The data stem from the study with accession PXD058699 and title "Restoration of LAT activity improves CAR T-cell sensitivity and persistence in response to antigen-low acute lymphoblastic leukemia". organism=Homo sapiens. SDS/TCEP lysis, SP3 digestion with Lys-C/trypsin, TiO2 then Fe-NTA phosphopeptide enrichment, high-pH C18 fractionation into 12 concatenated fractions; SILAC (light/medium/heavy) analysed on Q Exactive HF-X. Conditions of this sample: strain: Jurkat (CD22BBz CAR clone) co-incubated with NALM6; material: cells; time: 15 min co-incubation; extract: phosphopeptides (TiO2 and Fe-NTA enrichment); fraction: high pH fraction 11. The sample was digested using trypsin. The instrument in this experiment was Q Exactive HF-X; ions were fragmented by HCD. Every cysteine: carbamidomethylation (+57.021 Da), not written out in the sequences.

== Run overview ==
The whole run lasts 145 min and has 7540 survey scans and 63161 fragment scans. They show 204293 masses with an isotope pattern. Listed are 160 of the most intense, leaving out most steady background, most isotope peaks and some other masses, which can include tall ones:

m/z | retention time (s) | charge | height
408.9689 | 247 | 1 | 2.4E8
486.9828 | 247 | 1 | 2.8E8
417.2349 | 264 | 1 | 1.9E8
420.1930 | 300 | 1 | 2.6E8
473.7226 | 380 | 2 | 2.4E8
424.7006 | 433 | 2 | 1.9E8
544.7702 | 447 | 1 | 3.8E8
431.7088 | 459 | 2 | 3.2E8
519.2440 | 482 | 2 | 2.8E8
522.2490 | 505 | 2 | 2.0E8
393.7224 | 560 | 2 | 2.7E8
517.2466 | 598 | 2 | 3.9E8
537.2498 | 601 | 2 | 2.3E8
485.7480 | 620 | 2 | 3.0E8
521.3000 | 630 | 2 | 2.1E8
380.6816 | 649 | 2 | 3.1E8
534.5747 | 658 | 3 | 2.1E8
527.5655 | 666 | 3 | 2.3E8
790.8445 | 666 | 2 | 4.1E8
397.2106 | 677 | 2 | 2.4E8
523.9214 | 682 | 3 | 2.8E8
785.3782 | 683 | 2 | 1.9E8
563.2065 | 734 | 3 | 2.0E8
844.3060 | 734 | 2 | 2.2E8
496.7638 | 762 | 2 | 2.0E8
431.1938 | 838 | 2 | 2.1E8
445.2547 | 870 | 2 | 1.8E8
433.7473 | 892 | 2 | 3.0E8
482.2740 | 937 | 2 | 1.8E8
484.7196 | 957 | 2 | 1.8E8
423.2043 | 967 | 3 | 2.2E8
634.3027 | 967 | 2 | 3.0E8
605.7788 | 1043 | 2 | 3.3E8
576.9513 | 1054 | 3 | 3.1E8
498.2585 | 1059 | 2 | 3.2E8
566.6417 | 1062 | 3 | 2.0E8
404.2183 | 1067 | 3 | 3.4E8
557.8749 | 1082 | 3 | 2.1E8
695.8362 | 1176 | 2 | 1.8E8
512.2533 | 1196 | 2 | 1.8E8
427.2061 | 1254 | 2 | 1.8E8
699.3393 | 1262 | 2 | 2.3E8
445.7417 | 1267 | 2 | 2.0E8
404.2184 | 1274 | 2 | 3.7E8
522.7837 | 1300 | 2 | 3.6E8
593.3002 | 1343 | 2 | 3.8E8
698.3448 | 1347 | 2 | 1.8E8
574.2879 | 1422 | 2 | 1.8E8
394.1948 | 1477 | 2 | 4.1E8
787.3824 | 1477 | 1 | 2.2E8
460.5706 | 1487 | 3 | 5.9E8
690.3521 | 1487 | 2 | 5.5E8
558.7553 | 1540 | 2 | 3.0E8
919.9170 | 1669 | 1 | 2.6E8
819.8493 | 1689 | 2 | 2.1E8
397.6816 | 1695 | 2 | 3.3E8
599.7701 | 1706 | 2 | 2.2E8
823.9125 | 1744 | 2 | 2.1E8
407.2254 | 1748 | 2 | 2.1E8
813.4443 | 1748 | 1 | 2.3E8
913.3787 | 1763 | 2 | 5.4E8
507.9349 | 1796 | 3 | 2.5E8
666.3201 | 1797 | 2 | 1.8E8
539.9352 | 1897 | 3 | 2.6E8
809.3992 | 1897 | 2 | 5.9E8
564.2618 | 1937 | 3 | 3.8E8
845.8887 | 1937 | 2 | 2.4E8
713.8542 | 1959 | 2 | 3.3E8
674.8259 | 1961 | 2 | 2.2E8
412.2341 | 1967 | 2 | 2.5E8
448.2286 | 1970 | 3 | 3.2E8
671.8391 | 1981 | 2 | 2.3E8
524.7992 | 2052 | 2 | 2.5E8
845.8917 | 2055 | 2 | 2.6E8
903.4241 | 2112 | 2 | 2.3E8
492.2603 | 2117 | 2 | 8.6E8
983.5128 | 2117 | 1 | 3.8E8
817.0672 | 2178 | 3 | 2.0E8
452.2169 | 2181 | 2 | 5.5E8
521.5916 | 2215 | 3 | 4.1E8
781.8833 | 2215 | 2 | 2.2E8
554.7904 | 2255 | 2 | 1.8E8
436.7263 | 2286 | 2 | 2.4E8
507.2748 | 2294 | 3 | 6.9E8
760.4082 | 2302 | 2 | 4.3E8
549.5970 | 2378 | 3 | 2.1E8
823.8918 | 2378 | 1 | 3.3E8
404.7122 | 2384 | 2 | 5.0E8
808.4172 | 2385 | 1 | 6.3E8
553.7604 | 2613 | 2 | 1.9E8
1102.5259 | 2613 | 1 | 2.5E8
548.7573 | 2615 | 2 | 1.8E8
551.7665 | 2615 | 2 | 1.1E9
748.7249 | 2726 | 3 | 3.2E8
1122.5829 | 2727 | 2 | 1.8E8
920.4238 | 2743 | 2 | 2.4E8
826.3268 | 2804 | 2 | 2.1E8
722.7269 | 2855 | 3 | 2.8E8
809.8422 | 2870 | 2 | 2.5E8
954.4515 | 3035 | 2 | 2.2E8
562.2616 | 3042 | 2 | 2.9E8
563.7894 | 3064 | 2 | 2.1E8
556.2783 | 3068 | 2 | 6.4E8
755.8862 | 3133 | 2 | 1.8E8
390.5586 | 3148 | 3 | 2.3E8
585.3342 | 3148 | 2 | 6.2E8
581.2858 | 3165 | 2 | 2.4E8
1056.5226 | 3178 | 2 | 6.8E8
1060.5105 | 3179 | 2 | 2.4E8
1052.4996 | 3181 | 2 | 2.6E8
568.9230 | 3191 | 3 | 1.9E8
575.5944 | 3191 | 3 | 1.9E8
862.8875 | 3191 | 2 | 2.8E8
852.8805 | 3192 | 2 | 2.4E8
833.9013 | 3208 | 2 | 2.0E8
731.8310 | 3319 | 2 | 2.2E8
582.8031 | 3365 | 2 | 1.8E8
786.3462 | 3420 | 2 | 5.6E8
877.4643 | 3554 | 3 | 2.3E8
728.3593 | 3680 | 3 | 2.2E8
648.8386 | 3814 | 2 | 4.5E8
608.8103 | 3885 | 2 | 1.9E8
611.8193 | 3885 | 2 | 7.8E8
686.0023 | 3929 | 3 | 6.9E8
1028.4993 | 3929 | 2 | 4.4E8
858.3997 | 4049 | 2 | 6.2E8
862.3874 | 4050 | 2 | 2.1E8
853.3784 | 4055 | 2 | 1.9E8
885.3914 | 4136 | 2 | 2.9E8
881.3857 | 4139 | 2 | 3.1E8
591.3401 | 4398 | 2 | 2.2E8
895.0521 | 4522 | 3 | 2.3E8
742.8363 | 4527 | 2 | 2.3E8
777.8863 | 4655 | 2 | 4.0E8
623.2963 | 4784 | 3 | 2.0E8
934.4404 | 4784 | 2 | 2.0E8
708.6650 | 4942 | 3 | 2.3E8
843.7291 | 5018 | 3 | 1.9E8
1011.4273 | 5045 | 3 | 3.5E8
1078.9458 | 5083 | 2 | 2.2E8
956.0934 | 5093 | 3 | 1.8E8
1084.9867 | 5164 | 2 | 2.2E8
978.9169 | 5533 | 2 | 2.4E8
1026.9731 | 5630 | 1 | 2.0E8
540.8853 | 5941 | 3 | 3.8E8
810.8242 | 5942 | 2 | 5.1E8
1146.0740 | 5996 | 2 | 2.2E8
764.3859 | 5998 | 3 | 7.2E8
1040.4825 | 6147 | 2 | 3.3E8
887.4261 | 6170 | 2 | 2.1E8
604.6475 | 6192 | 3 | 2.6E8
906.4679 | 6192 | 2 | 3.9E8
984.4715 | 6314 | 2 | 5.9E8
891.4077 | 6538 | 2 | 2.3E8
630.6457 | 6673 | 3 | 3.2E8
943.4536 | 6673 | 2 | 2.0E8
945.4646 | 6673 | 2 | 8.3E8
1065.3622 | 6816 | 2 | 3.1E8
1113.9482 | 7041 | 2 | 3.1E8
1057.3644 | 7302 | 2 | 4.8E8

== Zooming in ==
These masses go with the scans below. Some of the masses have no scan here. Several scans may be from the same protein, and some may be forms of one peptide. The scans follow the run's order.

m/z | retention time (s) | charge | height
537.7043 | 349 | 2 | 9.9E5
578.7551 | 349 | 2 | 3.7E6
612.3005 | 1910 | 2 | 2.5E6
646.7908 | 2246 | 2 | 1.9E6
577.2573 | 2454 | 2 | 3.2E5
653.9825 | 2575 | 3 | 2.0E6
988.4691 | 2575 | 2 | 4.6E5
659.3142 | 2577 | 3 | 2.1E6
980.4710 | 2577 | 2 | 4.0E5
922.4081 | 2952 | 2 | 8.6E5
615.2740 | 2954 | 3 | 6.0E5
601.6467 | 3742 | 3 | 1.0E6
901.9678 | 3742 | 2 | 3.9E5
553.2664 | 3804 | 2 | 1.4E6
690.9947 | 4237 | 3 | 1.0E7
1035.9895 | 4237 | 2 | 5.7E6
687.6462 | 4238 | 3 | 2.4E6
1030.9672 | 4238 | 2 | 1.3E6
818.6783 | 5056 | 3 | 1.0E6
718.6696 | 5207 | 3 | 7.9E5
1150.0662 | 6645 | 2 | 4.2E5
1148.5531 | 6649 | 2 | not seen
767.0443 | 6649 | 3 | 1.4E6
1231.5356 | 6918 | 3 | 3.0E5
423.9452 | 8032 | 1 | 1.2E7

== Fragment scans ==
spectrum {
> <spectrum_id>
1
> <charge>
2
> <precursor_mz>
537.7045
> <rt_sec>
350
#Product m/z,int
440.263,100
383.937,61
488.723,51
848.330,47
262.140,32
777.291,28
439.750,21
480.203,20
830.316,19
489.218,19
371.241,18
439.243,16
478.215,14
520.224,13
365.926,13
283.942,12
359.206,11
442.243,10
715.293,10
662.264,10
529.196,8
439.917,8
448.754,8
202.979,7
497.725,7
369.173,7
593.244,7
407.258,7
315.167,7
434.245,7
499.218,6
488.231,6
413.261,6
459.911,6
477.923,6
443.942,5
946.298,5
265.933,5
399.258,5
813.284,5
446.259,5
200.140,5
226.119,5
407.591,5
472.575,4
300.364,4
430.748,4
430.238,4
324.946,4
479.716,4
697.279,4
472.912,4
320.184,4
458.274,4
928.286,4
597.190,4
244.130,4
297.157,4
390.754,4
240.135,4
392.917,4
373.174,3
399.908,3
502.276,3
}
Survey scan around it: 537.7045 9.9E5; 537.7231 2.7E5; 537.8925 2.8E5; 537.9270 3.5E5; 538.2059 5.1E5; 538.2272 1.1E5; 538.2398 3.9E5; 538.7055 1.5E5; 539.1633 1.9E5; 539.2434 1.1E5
Interpretation: KADS[Phospho]DSEDK (99%)
From: Chromobox protein homolog 1 (CBX1, P83916)
Annotated peaks: 262.14 y2 +DK, 478.22 y4 +SE, 593.24 y5 +D, 946.30 y8 +ADS[Phospho], 200.14 b2 +KA, 315.17 b3 +D, 597.19 b5 +S[Phospho]D, 928.29 b8 +SED, 244.13 y2-H2O, 373.17 y3-H2O, 662.26 y6-H3PO4, 777.29 y7-H3PO4, 848.33 y8-H3PO4, 297.16 b3-H2O, 499.22 b5-H3PO4, 715.29 b7-H3PO4, 830.32 b8-H3PO4, 488.72 precursor-H3PO4++, 529.20 precursor-NH3++

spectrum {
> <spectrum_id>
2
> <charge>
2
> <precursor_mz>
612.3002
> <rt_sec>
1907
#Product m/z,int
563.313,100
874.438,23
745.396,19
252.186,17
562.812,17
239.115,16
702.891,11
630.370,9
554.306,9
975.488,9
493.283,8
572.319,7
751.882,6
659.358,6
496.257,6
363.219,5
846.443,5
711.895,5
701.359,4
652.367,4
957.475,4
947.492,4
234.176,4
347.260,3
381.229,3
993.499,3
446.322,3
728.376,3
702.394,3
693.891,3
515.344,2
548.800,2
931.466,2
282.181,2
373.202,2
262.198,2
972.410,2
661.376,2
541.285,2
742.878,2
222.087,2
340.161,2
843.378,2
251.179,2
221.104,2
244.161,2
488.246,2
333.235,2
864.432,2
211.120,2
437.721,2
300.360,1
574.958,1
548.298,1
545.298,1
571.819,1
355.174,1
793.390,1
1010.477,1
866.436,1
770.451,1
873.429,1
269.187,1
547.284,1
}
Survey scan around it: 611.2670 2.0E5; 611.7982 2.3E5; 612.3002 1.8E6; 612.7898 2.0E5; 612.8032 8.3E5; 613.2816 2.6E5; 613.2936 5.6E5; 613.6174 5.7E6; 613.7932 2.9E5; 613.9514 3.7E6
Interpretation: R[Label:13C(6)]VALS[Phospho]DDETK[Label:2H(4)] (99%)
From: DNA polymerase delta subunit 3 (POLD3, Q15054)
Annotated peaks: 252.19 y2 +TK[Label:2H(4)], 381.23 y3 +E, 496.26 y4 +D, 262.20 b2 +R[Label:13C(6)]V, 333.24 b3 +A, 446.32 b4 +L, 843.38 b7 +S[Phospho]DD, 972.41 b8 +E, 234.18 y2-H2O, 363.22 y3-H2O, 793.39 y7-H3PO4, 864.43 y8-H3PO4, 515.34 b5-H3PO4, 630.37 b6-H3PO4, 745.40 b7-H3PO4, 373.20 b7-H3PO4++, 874.44 b8-H3PO4, 437.72 b8-H3PO4++, 975.49 b9-H3PO4, 488.25 b9-H3PO4++, 563.31 precursor-H3PO4++

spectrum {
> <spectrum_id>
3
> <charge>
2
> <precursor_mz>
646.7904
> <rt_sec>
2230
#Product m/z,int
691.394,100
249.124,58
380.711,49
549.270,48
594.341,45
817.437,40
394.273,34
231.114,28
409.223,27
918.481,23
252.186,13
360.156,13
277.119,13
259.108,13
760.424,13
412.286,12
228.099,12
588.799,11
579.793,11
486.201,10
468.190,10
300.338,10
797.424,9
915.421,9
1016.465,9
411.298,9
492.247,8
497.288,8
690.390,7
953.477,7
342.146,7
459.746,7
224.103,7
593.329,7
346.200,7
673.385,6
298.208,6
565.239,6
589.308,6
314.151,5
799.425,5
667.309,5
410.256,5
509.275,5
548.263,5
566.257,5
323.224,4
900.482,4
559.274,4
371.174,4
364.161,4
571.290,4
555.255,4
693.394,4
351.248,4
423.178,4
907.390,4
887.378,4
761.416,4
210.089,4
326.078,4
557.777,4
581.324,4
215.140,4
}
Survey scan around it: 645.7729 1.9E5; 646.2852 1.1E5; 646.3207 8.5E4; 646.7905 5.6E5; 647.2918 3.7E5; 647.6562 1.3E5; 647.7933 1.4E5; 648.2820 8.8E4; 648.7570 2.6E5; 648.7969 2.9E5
Interpretation: EFTGS[Phospho]PPSSATK[Label:2H(4)] (99%)
From: TBC1 domain family member 5 (TBC1D5, Q92609)
Annotated peaks: 252.19 y2 +TK[Label:2H(4)], 323.22 y3 +A, 410.26 y4 +S, 497.29 y5 +S, 594.34 y6 +P, 691.39 y7 +P, 346.20 y7++, 915.42 y9 +GS[Phospho], 1016.47 y10 +T, 277.12 b2 +EF, 673.39 y7-H2O, 380.71 y8-H3PO4++, 817.44 y9-H3PO4, 409.22 y9-H3PO4++, 918.48 y10-H3PO4, 459.75 y10-H3PO4++, 259.11 b2-H2O, 360.16 b3-H2O, 249.12 a2, 326.08 internal TGS[Phospho]

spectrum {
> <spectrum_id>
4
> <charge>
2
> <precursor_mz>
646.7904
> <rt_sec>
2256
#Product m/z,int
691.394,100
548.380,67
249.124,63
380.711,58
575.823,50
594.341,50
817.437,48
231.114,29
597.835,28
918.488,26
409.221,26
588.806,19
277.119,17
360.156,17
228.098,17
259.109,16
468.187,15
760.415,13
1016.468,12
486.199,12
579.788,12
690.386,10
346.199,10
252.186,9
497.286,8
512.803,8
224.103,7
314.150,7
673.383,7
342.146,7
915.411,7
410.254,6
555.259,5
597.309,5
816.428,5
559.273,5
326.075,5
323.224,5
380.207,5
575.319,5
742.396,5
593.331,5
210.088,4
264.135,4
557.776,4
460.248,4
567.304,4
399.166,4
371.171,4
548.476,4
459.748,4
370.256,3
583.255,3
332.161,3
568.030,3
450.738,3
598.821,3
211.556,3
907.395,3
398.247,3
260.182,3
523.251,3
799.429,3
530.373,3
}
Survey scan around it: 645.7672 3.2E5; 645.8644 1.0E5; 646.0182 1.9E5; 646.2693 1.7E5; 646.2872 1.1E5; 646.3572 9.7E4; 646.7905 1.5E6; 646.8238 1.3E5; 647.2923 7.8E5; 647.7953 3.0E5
Same precursor as scan 3 and at about the same time. Recurring here: scan 3's y3, y4, y5, y6, y7, y7++, y9 and y10.
Interpretation: EFTGS[Phospho]PPSSATK[Label:2H(4)] (99%)
From: TBC1 domain family member 5 (TBC1D5, Q92609)
Annotated peaks: 252.19 y2 +TK[Label:2H(4)], 323.22 y3 +A, 410.25 y4 +S, 497.29 y5 +S, 594.34 y6 +P, 691.39 y7 +P, 346.20 y7++, 915.41 y9 +GS[Phospho], 1016.47 y10 +T, 277.12 b2 +EF, 673.38 y7-H2O, 760.42 y8-H3PO4, 380.71 y8-H3PO4++, 817.44 y9-H3PO4, 409.22 y9-H3PO4++, 918.49 y10-H3PO4, 459.75 y10-H3PO4++, 259.11 b2-H2O, 360.16 b3-H2O, 249.12 a2, 326.08 internal TGS[Phospho], 460.25 y10-H3PO4++ isotope

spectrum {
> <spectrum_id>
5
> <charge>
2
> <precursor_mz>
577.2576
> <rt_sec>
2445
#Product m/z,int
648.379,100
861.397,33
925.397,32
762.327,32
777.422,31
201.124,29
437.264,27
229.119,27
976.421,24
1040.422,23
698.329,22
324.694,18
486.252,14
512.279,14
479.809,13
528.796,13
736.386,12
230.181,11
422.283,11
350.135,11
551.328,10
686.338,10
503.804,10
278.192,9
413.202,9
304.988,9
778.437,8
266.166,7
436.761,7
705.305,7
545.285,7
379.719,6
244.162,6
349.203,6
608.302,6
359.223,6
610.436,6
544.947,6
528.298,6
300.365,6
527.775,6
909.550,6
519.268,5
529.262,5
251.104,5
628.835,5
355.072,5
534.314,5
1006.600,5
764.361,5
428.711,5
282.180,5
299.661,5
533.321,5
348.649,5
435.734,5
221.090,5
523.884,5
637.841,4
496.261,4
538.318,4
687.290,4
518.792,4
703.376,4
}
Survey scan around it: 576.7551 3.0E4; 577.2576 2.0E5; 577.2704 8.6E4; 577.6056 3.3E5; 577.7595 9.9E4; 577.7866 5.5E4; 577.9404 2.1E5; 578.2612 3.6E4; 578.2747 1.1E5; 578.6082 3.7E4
Interpretation: IDYGEYM[Oxidation]DK[Label:2H(4)] (99%)
From: Single-stranded DNA-binding protein, mitochondrial (SSBP1, Q04837)
Annotated peaks: 266.17 y2 +DK[Label:2H(4)], 413.20 y3 +M[Oxidation], 705.31 y5 +EY, 762.33 y6 +G, 925.40 y7 +Y, 1040.42 y8 +D, 229.12 b2 +ID, 349.20 y3-CH4SO, 698.33 y6-CH4SO, 861.40 y7-CH4SO, 976.42 y8-CH4SO, 201.12 a2, 350.14 internal YGE

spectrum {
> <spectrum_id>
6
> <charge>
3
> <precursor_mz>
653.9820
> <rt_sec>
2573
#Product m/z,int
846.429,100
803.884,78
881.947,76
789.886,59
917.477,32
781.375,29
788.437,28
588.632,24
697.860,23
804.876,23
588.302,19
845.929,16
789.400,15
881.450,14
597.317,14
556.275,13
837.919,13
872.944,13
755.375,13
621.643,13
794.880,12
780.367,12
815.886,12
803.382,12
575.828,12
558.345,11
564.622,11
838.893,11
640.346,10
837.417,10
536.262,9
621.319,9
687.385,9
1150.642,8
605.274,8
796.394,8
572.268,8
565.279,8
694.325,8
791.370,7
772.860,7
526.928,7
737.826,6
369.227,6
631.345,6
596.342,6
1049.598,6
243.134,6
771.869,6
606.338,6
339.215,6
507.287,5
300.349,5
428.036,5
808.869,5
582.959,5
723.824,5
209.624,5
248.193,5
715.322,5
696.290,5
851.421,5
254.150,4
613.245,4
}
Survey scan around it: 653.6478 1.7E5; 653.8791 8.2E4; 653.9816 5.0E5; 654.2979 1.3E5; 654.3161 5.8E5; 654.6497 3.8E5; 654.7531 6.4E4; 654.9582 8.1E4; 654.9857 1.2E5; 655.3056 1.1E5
Interpretation: VALS[Phospho]DDETK[Label:2H(4)]ETENMR[Label:13C(6)]K[Label:2H(4)] (99%)
From: DNA polymerase delta subunit 3 (POLD3, Q15054)
Annotated peaks: 558.35 y4, 687.39 y5 +E, 788.44 y6 +T, 917.48 y7 +E, 1049.60 y8 +K[Label:2H(4)], 1150.64 y9 +T, 575.83 y9++, 640.35 y10++ +E, 697.86 y11++ +D, 755.38 y12++ +D, 631.35 y10-H2O++, 789.89 y13-H3PO4++, 846.43 y14-H3PO4++, 881.95 y15-H3PO4++, 621.32 precursor-H3PO4+++

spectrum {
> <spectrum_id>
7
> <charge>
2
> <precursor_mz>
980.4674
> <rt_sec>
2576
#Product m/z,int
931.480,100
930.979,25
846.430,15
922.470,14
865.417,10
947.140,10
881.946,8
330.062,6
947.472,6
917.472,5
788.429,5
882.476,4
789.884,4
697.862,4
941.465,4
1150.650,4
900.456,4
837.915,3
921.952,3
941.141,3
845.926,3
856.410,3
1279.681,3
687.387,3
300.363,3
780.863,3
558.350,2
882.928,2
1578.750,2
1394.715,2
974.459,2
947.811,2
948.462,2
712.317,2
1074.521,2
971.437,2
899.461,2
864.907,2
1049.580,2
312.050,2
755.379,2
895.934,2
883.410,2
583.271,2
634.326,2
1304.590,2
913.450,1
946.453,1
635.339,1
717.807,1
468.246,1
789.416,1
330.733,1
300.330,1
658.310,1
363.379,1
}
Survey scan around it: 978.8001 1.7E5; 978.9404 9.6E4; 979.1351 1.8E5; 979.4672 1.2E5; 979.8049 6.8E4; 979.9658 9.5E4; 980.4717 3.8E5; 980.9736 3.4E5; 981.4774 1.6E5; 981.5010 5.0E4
Same neutral mass as scan 6, in a different charge state and at about the same time. The peaks in common include that scan's y4, y5, y6, y7, y8, y9, y11++ and y12++.
Interpretation: VALS[Phospho]DDETK[Label:2H(4)]ETENMR[Label:13C(6)]K[Label:2H(4)] (99%)
From: DNA polymerase delta subunit 3 (POLD3, Q15054)
Annotated peaks: 558.35 y4, 687.39 y5 +E, 788.43 y6 +T, 917.47 y7 +E, 1049.58 y8 +K[Label:2H(4)], 1150.65 y9 +T, 1279.68 y10 +E, 1394.72 y11 +D, 697.86 y11++, 755.38 y12++ +D, 899.46 y7-H2O, 900.46 y7-NH3, 1578.75 y13-H3PO4, 789.88 y13-H3PO4++, 846.43 y14-H3PO4++, 881.95 y15-H3PO4++, 468.25 b5-H3PO4, 583.27 b6-H3PO4, 712.32 b7-H3PO4, 1074.52 b10-H3PO4, 1304.59 b12-H3PO4, 856.41 b15-H3PO4++, 931.48 precursor-H3PO4++

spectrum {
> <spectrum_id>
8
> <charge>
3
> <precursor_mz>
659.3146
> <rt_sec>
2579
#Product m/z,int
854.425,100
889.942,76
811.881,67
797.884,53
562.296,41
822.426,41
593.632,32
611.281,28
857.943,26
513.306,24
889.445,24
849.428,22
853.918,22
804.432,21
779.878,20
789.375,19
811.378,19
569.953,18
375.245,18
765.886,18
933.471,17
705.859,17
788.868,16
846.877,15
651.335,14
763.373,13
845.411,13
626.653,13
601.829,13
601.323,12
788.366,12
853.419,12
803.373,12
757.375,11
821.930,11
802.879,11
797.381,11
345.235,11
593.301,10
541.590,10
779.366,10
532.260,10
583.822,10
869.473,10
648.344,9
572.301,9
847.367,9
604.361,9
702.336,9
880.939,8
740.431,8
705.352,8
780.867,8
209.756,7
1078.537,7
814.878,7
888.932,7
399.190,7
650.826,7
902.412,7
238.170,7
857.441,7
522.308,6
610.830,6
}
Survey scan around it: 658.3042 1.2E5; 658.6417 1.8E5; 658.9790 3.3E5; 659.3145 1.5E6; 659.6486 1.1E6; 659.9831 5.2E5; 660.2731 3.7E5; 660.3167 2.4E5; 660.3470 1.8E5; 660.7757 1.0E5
Relative to scan 6, the neutral mass is about 16.00 Da heavier. Moved by the same mass, divided by the ion's charge: scan 6's y6 to 804.43, y7 to 933.47, y9++ to 583.82, y10++ to 648.34, y11++ to 705.86.
Interpretation: VALS[Phospho]DDETK[Label:2H(4)]ETENM[Oxidation]R[Label:13C(6)]K[Label:2H(4)] (99%)
From: DNA polymerase delta subunit 3 (POLD3, Q15054)
Annotated peaks: 804.43 y6, 933.47 y7 +E, 583.82 y9++ +TK[Label:2H(4)], 648.34 y10++ +E, 705.86 y11++ +D, 763.37 y12++ +D, 846.88 y13++ +S[Phospho], 740.43 y6-CH4SO, 869.47 y7-CH4SO, 797.88 y13-H3PO4++, 814.88 y13-CH4SO++, 854.43 y14-H3PO4++, 889.94 y15-H3PO4++, 626.65 precursor-H3PO4+++

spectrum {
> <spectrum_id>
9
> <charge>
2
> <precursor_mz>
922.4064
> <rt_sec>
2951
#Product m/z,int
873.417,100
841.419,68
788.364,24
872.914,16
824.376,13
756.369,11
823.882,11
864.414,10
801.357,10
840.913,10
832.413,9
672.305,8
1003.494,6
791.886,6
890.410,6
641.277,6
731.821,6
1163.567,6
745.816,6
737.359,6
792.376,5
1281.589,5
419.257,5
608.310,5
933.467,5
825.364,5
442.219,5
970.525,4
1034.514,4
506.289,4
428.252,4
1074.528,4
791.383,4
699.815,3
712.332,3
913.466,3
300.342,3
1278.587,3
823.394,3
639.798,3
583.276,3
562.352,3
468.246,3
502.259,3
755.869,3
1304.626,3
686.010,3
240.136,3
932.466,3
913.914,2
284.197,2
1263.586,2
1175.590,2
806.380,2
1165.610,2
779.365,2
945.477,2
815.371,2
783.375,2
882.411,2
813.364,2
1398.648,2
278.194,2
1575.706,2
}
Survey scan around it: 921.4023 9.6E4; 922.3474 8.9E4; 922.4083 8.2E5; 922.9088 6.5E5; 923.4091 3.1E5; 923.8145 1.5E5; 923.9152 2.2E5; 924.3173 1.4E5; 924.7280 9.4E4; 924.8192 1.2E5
Against scan 8, the neutral mass is about 132.12 Da lighter. Shifted by that mass, divided by the ion's charge: that scan's y6 to 672.31 (y5 here), y7 to 801.36 (y6 here), y11++ to 639.80 (y10++ here).
Interpretation: VALS[Phospho]DDETK[Label:2H(4)]ETENM[Oxidation]R[Label:13C(6)] (99%)
From: DNA polymerase delta subunit 3 (POLD3, Q15054)
Annotated peaks: 442.22 y3 +NM[Oxidation]R[Label:13C(6)], 672.31 y5 +TE, 801.36 y6 +E, 933.47 y7 +K[Label:2H(4)], 1034.51 y8 +T, 1163.57 y9 +E, 1278.59 y10 +D, 639.80 y10++, 284.20 b3 +VAL, 608.31 y5-CH4SO, 737.36 y6-CH4SO, 970.53 y8-CH4SO, 731.82 y12-H3PO4++, 1575.71 y13-H3PO4, 788.36 y13-H3PO4++, 823.88 y14-H3PO4++, 468.25 b5-H3PO4, 583.28 b6-H3PO4, 813.36 b8-H3PO4, 945.48 b9-H3PO4, 1074.53 b10-H3PO4, 1175.59 b11-H3PO4, 1304.63 b12-H3PO4, 873.42 precursor-H3PO4++, 890.41 precursor-CH4SO++

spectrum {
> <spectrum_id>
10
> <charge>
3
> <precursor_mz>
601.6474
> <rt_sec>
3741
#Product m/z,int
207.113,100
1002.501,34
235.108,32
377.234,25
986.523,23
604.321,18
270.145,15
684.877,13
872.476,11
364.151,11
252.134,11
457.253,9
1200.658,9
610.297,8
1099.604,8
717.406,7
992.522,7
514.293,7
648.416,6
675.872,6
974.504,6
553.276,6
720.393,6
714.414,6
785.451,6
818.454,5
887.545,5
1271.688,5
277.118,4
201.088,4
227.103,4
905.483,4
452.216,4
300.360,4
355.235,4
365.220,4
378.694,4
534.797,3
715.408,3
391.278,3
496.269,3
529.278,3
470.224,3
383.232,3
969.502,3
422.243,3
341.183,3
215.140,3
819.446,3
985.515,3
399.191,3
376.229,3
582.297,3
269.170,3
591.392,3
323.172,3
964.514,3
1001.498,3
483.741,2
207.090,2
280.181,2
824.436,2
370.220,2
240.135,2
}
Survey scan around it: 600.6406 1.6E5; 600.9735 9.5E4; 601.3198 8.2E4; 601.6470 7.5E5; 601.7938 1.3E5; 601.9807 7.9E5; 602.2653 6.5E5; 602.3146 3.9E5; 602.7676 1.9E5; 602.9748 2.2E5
Interpretation: SFEAPATINSASLHPEK[Label:2H(4)] (99%)
From: Serine-threonine kinase receptor-associated protein (STRAP, Q9Y3F4)
Annotated peaks: 280.18 y2 +EK[Label:2H(4)], 377.23 y3 +P, 514.29 y4 +H, 714.41 y6 +SL, 785.45 y7 +A, 872.48 y8 +S, 986.52 y9 +N, 1099.60 y10 +I, 1200.66 y11 +T, 1271.69 y12 +A, 684.88 y13++ +P, 720.39 y14++ +A, 235.11 b2 +SF, 364.15 b3 +E, 969.50 y9-NH3, 675.87 y13-H2O++, 207.11 a2, 201.09 internal EA, 215.14 internal TI, 227.10 internal PE, 240.14 internal APA, 252.13 internal PAT-H2O, 270.15 internal PAT, 277.12 internal FE, 341.18 internal APAT, 383.23 internal PATI

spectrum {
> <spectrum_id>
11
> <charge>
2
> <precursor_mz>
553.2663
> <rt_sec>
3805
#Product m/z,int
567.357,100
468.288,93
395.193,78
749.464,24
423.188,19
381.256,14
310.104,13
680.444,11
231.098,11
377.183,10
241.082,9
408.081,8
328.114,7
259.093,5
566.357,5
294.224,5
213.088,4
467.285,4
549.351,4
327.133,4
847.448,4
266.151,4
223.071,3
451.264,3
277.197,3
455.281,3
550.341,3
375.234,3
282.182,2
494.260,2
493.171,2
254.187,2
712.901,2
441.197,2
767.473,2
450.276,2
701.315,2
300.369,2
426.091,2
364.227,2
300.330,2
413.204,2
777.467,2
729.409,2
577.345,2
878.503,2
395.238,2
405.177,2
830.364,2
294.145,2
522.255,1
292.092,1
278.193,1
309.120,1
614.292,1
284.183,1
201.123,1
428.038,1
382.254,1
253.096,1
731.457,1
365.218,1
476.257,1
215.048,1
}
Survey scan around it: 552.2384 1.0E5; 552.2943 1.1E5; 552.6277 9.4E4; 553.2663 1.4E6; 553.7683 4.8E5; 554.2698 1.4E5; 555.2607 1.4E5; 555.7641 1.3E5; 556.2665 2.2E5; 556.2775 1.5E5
Interpretation: EES[Phospho]IVSSLR[Label:13C(6)] (99%)
From: ADP-ribosylation factor GTPase-activating protein 3 (ARFGAP3, Q9NP61)
Annotated peaks: 294.22 y2 +LR[Label:13C(6)], 381.26 y3 +S, 468.29 y4 +S, 567.36 y5 +V, 284.18 y5++, 680.44 y6 +I, 847.45 y7 +S[Phospho], 259.09 b2 +EE, 426.09 b3 +S[Phospho], 277.20 y2-NH3, 364.23 y3-NH3, 450.28 y4-H2O, 451.26 y4-NH3, 549.35 y5-H2O, 749.46 y7-H3PO4, 375.23 y7-H3PO4++, 878.50 y8-H3PO4, 241.08 b2-H2O, 328.11 b3-H3PO4, 408.08 b3-H2O, 441.20 b4-H3PO4, 231.10 a2, 201.12 internal SL

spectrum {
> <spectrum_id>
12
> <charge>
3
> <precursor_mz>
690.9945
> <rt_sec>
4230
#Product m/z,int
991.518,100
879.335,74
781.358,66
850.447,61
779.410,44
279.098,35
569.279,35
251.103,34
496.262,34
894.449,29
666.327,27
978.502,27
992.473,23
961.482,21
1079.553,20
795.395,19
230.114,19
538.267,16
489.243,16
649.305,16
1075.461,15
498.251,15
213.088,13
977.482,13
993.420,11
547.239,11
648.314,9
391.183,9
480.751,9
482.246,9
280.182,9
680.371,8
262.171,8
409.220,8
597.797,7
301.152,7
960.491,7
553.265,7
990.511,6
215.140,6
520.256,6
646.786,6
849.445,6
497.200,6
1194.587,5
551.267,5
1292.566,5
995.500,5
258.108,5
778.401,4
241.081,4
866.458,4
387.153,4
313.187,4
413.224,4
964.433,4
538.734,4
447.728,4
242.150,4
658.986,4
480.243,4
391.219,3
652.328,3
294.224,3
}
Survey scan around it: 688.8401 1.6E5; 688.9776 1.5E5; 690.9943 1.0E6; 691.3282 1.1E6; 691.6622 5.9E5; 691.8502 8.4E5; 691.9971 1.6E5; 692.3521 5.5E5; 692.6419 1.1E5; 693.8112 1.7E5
Interpretation: R[Label:13C(6)]SYSS[Phospho]PDITQAIQEEEK[Label:2H(4)] (65%); else R[Label:13C(6)]SYS[Phospho]SPDITQAIQEEEK[Label:2H(4)] (35%)
The peaks do not settle the modification site.
From: Ubiquitin carboxyl-terminal hydrolase 8 (USP8, P40818)
Annotated peaks for the first candidate: 280.18 y2 +EK[Label:2H(4)], 409.22 y3 +E, 538.27 y4 +E, 666.33 y5 +Q, 779.41 y6 +I, 850.45 y7 +A, 978.50 y8 +Q, 1079.55 y9 +T, 413.22 b3 +R[Label:13C(6)]SY, 879.34 b7, 547.24 b9++ +IT, 1292.57 b11 +QA, 646.79 b11++, 262.17 y2-H2O, 520.26 y4-H2O, 648.31 y5-H2O, 649.31 y5-NH3, 960.49 y8-H2O, 961.48 y8-NH3, 480.75 y8-H2O++, 482.25 b4-H2O, 569.28 b5-H3PO4, 781.36 b7-H3PO4, 391.18 b7-H3PO4++, 894.45 b8-H3PO4, 447.73 b8-H3PO4++, 995.50 b9-H3PO4, 1075.46 b9-H2O, 498.25 b9-H3PO4++, 1194.59 b11-H3PO4, 597.80 b11-H3PO4++, 213.09 internal PD, 215.14 internal IT, 230.11 internal TQ, 242.15 internal IQ, 251.10 internal SY, 258.11 internal QE, 301.15 internal TQA, 313.19 internal QAI, 387.15 internal QEE

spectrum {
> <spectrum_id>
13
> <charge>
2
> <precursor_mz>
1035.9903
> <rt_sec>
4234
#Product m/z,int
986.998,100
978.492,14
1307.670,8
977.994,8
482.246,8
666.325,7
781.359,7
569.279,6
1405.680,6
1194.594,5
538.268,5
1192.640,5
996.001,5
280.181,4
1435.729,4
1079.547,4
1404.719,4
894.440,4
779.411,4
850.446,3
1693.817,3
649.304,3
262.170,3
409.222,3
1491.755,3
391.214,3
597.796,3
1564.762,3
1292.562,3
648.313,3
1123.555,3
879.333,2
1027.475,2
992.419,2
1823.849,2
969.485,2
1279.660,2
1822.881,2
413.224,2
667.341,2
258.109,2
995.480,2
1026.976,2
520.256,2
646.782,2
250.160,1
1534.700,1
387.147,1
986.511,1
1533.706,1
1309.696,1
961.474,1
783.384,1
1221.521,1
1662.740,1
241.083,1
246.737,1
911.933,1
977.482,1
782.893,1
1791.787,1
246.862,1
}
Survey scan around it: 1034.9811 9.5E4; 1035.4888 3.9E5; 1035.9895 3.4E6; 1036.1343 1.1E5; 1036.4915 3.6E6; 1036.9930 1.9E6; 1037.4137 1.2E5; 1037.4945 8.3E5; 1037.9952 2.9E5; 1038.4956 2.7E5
Interpretation: R[Label:13C(6)]SYS[Phospho]SPDITQAIQEEEK[Label:2H(4)] (85%); else R[Label:13C(6)]SYSS[Phospho]PDITQAIQEEEK[Label:2H(4)] (15%)
The peaks do not settle the modification site.
From: Ubiquitin carboxyl-terminal hydrolase 8 (USP8, P40818)
Annotated peaks for the first candidate: 280.18 y2 +EK[Label:2H(4)], 409.22 y3 +E, 538.27 y4 +E, 666.33 y5 +Q, 779.41 y6 +I, 850.45 y7 +A, 978.49 y8 +Q, 1079.55 y9 +T, 1192.64 y10 +I, 1307.67 y11 +D, 1404.72 y12 +P, 1491.76 y13 +S, 250.16 b2 +R[Label:13C(6)]S, 413.22 b3 +Y, 879.33 b7, 992.42 b8 +I, 1221.52 b10 +TQ, 1292.56 b11 +A, 646.78 b11++, 1533.71 b13 +IQ, 1662.74 b14 +E, 1791.79 b15 +E, 262.17 y2-H2O, 391.21 y3-H2O, 520.26 y4-H2O, 648.31 y5-H2O, 649.30 y5-NH3, 961.47 y8-NH3, 482.25 b4-H3PO4, 569.28 b5-H3PO4, 781.36 b7-H3PO4, 894.44 b8-H3PO4, 995.48 b9-H3PO4, 1123.56 b10-H3PO4, 1194.59 b11-H3PO4, 597.80 b11-H3PO4++, 1435.73 b13-H3PO4, 1564.76 b14-H3PO4, 782.89 b14-H3PO4++, 1693.82 b15-H3PO4, 1822.88 b16-H3PO4, 911.93 b16-H3PO4++, 987.00 precursor-H3PO4++, 1026.98 precursor-H2O++, 1027.48 precursor-NH3++, 258.11 internal QE, 1534.70 b13 isotope

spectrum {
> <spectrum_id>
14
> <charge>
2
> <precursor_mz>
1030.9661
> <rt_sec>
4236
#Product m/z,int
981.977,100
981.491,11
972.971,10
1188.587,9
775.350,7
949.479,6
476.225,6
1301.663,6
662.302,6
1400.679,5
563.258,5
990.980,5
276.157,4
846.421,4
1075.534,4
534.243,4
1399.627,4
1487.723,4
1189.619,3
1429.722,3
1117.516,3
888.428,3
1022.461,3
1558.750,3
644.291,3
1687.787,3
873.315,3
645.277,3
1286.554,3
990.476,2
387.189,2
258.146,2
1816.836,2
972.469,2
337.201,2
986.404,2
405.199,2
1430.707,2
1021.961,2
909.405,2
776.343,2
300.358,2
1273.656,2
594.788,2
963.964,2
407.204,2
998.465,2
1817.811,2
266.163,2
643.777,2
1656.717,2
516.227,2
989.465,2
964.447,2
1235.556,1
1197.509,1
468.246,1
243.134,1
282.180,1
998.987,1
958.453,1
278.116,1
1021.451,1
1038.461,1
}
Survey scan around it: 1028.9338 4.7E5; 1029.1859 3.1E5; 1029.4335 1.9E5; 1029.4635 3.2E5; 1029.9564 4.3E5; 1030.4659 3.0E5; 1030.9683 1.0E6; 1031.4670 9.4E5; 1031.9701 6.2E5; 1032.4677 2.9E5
Interpretation: RSYS[Phospho]SPDITQAIQEEEK (85%); else RSYSS[Phospho]PDITQAIQEEEK (15%)
The peaks do not settle the modification site.
From: Ubiquitin carboxyl-terminal hydrolase 8 (USP8, P40818)
Annotated peaks for the first candidate: 276.16 y2 +EK, 405.20 y3 +E, 534.24 y4 +E, 662.30 y5 +Q, 846.42 y7 +AI, 1075.53 y9 +TQ, 1400.68 y12 +PDI, 1487.72 y13 +S, 1817.81 y15 +YS[Phospho], 909.41 y15++, 407.20 b3 +RSY, 873.32 b7, 986.40 b8 +I, 1286.55 b11 +TQA, 643.78 b11++, 1399.63 b12 +I, 1656.72 b14 +QE, 258.15 y2-H2O, 387.19 y3-H2O, 516.23 y4-H2O, 644.29 y5-H2O, 645.28 y5-NH3, 476.23 b4-H3PO4, 563.26 b5-H3PO4, 775.35 b7-H3PO4, 888.43 b8-H3PO4, 989.47 b9-H3PO4, 1117.52 b10-H3PO4, 1197.51 b10-H2O, 1188.59 b11-H3PO4, 594.79 b11-H3PO4++, 1301.66 b12-H3PO4, 1429.72 b13-H3PO4, 1558.75 b14-H3PO4, 1687.79 b15-H3PO4, 1816.84 b16-H3PO4, 981.98 precursor-H3PO4++, 1021.96 precursor-H2O++, 1022.46 precursor-NH3++

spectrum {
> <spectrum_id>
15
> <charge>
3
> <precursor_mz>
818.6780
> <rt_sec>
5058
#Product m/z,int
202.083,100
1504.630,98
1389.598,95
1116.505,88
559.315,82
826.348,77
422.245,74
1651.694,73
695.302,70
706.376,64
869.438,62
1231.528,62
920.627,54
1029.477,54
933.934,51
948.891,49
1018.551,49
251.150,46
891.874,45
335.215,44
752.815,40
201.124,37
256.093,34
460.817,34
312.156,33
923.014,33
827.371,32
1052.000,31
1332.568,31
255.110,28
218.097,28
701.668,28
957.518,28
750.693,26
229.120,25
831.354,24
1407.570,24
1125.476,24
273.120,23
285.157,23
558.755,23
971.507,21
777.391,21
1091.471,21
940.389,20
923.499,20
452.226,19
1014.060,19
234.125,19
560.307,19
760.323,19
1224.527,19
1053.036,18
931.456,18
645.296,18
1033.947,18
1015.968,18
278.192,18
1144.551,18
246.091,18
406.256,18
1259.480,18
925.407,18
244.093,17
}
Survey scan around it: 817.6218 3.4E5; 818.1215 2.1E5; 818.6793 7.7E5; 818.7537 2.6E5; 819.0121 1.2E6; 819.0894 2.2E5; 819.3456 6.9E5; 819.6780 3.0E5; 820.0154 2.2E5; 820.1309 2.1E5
Interpretation: NSADGLNMFDGTDSCYFHSGPR[Label:13C(6)] (99%)
From: 1,4-alpha-glucan-branching enzyme (GBE1, Q04446)
Annotated peaks: 278.19 y2 +PR[Label:13C(6)], 335.22 y3 +G, 422.25 y4 +S, 706.38 y6 +FH, 869.44 y7 +Y, 1029.48 y8 +C, 1116.51 y9 +S, 558.76 y9++, 1231.53 y10 +D, 1332.57 y11 +T, 1389.60 y12 +G, 695.30 y12++, 1504.63 y13 +D, 752.82 y13++, 1651.69 y14 +F, 826.35 y14++, 891.87 y15++ +M, 948.89 y16++ +N, 1033.95 y18++ +GL, 1091.47 y19++ +D, 202.08 b2 +NS, 273.12 b3 +A, 940.39 y16-NH3++, 255.11 b3-H2O, 256.09 b3-NH3, 1407.57 b14-H2O, 218.10 internal NM-CO, 244.09 internal ADG, 246.09 internal NM, 285.16 internal GLN

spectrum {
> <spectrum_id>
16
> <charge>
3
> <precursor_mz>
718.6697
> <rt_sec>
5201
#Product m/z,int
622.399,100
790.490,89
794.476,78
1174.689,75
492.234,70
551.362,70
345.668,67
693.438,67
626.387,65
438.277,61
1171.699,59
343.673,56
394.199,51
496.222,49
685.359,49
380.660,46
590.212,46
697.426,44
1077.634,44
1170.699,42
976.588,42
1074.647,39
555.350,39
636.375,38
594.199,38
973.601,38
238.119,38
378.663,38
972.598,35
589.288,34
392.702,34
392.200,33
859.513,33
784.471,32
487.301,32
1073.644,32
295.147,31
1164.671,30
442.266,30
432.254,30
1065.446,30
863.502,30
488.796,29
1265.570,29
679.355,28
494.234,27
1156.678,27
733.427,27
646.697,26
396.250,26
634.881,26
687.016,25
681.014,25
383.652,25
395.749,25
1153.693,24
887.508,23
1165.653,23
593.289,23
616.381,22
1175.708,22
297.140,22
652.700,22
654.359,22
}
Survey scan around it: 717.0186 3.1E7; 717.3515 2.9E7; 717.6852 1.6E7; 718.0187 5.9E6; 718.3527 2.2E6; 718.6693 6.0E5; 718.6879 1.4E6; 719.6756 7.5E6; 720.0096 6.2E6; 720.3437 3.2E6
Interpretation: none found

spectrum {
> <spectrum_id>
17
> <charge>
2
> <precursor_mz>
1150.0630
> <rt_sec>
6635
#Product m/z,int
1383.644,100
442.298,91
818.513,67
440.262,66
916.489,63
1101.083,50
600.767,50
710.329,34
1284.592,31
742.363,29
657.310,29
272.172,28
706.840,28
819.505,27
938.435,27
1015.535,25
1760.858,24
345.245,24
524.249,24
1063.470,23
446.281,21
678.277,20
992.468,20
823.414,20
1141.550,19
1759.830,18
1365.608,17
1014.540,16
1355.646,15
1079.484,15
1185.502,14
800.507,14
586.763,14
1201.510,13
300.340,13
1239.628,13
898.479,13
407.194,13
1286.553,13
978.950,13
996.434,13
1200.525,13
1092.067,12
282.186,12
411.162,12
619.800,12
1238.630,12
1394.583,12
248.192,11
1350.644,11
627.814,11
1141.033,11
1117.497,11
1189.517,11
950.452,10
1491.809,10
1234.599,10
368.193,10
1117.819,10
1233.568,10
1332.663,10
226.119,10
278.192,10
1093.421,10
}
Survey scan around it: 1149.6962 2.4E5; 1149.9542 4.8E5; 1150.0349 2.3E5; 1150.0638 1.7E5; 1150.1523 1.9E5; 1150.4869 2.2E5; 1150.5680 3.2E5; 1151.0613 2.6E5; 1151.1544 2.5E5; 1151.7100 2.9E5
Interpretation: HGTDLWLDSCVVPPLS[Phospho]PPPK[Label:2H(4)] (99%)
From: ADP-ribosylation factor GTPase-activating protein 3 (ARFGAP3, Q9NP61)
Annotated peaks: 248.19 y2 +PK[Label:2H(4)], 345.25 y3 +P, 442.30 y4 +P, 916.49 y8, 411.16 b4, 524.25 b5 +L, 710.33 b6 +W, 823.41 b7 +L, 938.44 b8 +D, 1185.50 b10 +SC, 1383.64 b12 +VV, 818.51 y8-H3PO4, 898.48 y8-H2O, 1355.65 a12, 1101.08 precursor-H3PO4++, 1141.55 precursor-NH3++

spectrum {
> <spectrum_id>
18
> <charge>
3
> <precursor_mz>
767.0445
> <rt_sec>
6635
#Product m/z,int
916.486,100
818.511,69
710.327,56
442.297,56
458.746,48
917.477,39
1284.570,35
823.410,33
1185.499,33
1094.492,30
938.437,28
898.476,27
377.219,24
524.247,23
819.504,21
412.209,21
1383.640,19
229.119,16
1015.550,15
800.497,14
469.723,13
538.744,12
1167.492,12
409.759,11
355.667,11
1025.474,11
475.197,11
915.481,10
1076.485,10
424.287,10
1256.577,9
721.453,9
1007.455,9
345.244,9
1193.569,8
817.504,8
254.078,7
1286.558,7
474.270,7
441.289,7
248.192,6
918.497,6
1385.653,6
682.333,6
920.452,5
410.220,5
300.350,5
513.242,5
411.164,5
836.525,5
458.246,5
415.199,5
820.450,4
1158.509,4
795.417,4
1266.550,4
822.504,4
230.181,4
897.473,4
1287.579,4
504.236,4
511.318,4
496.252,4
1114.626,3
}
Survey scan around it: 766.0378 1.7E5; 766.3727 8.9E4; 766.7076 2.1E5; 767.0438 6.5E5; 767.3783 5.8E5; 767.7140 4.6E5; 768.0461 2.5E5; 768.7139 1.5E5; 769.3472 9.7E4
The same neutral mass as scan 17, in a different charge state and at about the same time. Recurring here: scan 17's b7, b8, b10, b12, y2, y3, y4 and y8.
Interpretation: HGTDLWLDSCVVPPLS[Phospho]PPPK[Label:2H(4)] (99%)
From: ADP-ribosylation factor GTPase-activating protein 3 (ARFGAP3, Q9NP61)
Annotated peaks: 248.19 y2 +PK[Label:2H(4)], 345.24 y3 +P, 442.30 y4 +P, 410.22 y7++ +PLS[Phospho], 916.49 y8 +P, 458.75 y8++, 1015.55 y9 +V, 1114.63 y10 +V, 411.16 b4, 524.25 b5 +L, 710.33 b6 +W, 355.67 b6++, 823.41 b7 +L, 412.21 b7++, 938.44 b8 +D, 469.72 b8++, 1025.47 b9 +S, 513.24 b9++, 1185.50 b10 +C, 1284.57 b11 +V, 1383.64 b12 +V, 230.18 y2-H2O, 424.29 y4-H2O, 511.32 y5-H3PO4, 721.45 y7-H3PO4, 818.51 y8-H3PO4, 898.48 y8-H2O, 409.76 y8-H3PO4++, 1007.46 b9-H2O, 504.24 b9-H2O++, 1167.49 b10-H2O, 1266.55 b11-H2O, 496.25 a5, 682.33 a6, 795.42 a7, 1256.58 a11, 229.12 internal DL, 415.20 internal DLW, 475.20 internal PPLS[Phospho]

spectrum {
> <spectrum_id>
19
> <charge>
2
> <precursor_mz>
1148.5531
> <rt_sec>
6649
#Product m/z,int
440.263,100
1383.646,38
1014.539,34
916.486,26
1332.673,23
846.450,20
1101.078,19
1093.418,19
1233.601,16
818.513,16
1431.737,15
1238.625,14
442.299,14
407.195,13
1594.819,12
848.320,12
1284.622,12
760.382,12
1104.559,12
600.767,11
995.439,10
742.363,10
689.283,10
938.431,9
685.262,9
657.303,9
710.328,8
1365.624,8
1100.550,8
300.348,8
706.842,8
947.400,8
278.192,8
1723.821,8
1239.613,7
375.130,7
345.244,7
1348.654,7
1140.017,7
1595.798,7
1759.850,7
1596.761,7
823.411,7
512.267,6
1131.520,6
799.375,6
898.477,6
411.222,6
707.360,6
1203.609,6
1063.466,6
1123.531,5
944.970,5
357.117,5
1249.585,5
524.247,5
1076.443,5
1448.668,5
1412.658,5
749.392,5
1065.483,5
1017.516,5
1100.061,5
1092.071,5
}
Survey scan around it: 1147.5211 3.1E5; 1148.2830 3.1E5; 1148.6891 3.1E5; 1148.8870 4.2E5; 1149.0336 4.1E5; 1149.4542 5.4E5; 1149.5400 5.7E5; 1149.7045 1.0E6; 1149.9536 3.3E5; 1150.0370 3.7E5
Interpretation: HGTDLWLDSCVVPPLS[Phospho]PPPK selected as M+1 (60%); else something else (40%)
From: ADP-ribosylation factor GTPase-activating protein 3 (ARFGAP3, Q9NP61), if the peptide is right
Annotated peaks: 524.25 b5, 710.33 b6 +W, 823.41 b7 +L, 938.43 b8 +D, 1383.65 b12, 1365.62 b12-H2O, 1759.85 b16-H3PO4

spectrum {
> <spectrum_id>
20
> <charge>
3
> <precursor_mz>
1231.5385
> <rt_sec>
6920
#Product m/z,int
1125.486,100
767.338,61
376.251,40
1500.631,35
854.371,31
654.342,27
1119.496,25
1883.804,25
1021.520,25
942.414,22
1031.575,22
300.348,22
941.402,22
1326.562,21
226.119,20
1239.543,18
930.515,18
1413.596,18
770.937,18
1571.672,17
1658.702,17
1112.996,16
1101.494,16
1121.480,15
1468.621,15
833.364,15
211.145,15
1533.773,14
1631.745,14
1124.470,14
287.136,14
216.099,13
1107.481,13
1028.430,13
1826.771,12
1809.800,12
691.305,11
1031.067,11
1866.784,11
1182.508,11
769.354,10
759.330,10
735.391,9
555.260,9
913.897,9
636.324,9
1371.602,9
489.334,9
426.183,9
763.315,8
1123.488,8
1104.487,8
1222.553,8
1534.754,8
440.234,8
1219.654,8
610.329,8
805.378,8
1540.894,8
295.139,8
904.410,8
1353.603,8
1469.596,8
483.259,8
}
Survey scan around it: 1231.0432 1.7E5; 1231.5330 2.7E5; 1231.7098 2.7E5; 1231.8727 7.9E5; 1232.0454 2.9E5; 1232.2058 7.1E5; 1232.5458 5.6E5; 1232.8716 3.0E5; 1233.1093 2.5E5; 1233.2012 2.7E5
Interpretation: SQAPVCS[Phospho]PLVFSDPLMGPASASSSNPSSSPDDDSSK[Label:2H(4)] (99%)
From: TBC1 domain family member 5 (TBC1D5, Q92609)
Annotated peaks: 440.23 y4, 555.26 y5 +D, 767.34 y7 +PD, 854.37 y8 +S, 941.40 y9 +S, 1028.43 y10 +S, 1125.49 y11 +P, 1239.54 y12 +N, 1326.56 y13 +S, 1413.60 y14 +S, 1500.63 y15 +S, 1571.67 y16 +A, 1658.70 y17 +S, 1826.77 y19 +PA, 913.90 y19++, 1883.80 y20 +G, 942.41 y20++, 1113.00 y23++ +PLM, 216.10 b2 +SQ, 287.14 b3 +A, 483.26 b5 +PV, 1119.50 b10, 1353.60 b12 +FS, 1468.62 b13 +D, 1809.80 b16 +PLM, 1107.48 y11-H2O, 1104.49 y23-NH3++, 1021.52 b10-H3PO4, 1101.49 b10-H2O, 211.15 internal PL, 226.12 internal GPA

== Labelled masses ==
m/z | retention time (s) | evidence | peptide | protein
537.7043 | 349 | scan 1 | KADS[Phospho]DSEDK | CBX1
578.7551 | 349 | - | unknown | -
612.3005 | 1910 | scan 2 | R[Label:13C(6)]VALS[Phospho]DDETK[Label:2H(4)] | POLD3
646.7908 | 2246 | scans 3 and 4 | EFTGS[Phospho]PPSSATK[Label:2H(4)] | TBC1D5
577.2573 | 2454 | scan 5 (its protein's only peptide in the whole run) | IDYGEYM[Oxidation]DK[Label:2H(4)] | SSBP1 (rests on one peptide)
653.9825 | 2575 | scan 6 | VALS[Phospho]DDETK[Label:2H(4)]ETENMR[Label:13C(6)]K[Label:2H(4)] | POLD3
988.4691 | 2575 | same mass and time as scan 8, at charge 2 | VALS[Phospho]DDETK[Label:2H(4)]ETENM[Oxidation]R[Label:13C(6)]K[Label:2H(4)] | POLD3
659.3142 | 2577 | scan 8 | VALS[Phospho]DDETK[Label:2H(4)]ETENM[Oxidation]R[Label:13C(6)]K[Label:2H(4)] | POLD3
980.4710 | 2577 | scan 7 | VALS[Phospho]DDETK[Label:2H(4)]ETENMR[Label:13C(6)]K[Label:2H(4)] | POLD3
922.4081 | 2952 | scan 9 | VALS[Phospho]DDETK[Label:2H(4)]ETENM[Oxidation]R[Label:13C(6)] | POLD3
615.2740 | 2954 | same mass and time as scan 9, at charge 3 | VALS[Phospho]DDETK[Label:2H(4)]ETENM[Oxidation]R[Label:13C(6)] | POLD3
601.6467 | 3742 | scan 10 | SFEAPATINSASLHPEK[Label:2H(4)] | STRAP
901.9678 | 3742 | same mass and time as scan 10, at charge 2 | SFEAPATINSASLHPEK[Label:2H(4)] | STRAP
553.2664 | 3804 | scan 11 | EES[Phospho]IVSSLR[Label:13C(6)] | ARFGAP3
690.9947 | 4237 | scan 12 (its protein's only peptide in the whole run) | R[Label:13C(6)]SYSS[Phospho]PDITQAIQEEEK[Label:2H(4)] (site uncertain) | USP8 (rests on one peptide)
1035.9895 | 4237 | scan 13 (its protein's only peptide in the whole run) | R[Label:13C(6)]SYS[Phospho]SPDITQAIQEEEK[Label:2H(4)] (site uncertain) | USP8 (rests on one peptide)
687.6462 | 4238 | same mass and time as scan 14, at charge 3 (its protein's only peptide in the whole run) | RSYS[Phospho]SPDITQAIQEEEK (site uncertain) | USP8 (rests on one peptide)
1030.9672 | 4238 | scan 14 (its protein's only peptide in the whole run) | RSYS[Phospho]SPDITQAIQEEEK (site uncertain) | USP8 (rests on one peptide)
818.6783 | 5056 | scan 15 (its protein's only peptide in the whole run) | NSADGLNMFDGTDSCYFHSGPR[Label:13C(6)] | GBE1 (rests on one peptide)
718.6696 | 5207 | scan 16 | unknown | -
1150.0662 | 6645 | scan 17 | HGTDLWLDSCVVPPLS[Phospho]PPPK[Label:2H(4)] | ARFGAP3
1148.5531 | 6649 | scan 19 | HGTDLWLDSCVVPPLS[Phospho]PPPK selected as M+1 (uncertain) | ARFGAP3, if the peptide is right
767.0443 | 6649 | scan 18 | HGTDLWLDSCVVPPLS[Phospho]PPPK[Label:2H(4)] | ARFGAP3
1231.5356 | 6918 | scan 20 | SQAPVCS[Phospho]PLVFSDPLMGPASASSSNPSSSPDDDSSK[Label:2H(4)] | TBC1D5
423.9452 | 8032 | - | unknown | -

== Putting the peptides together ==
- Scans 2, 6, 7, 8 and 9: 3 peptides of DNA polymerase delta subunit 3 (POLD3, Q15054). These scans cover residues 303-319 of its 466 residues.
- Scans 3, 4 and 20: 2 peptides of TBC1 domain family member 5 (TBC1D5, Q92609). These scans cover residues 550-561 and 748-783 of its 795 residues.
- Scans 11, 17 and 18: 2 peptides of ADP-ribosylation factor GTPase-activating protein 3 (ARFGAP3, Q9NP61). These scans cover residues 128-147 and 268-276 of its 516 residues. Scan 19 may belong here too.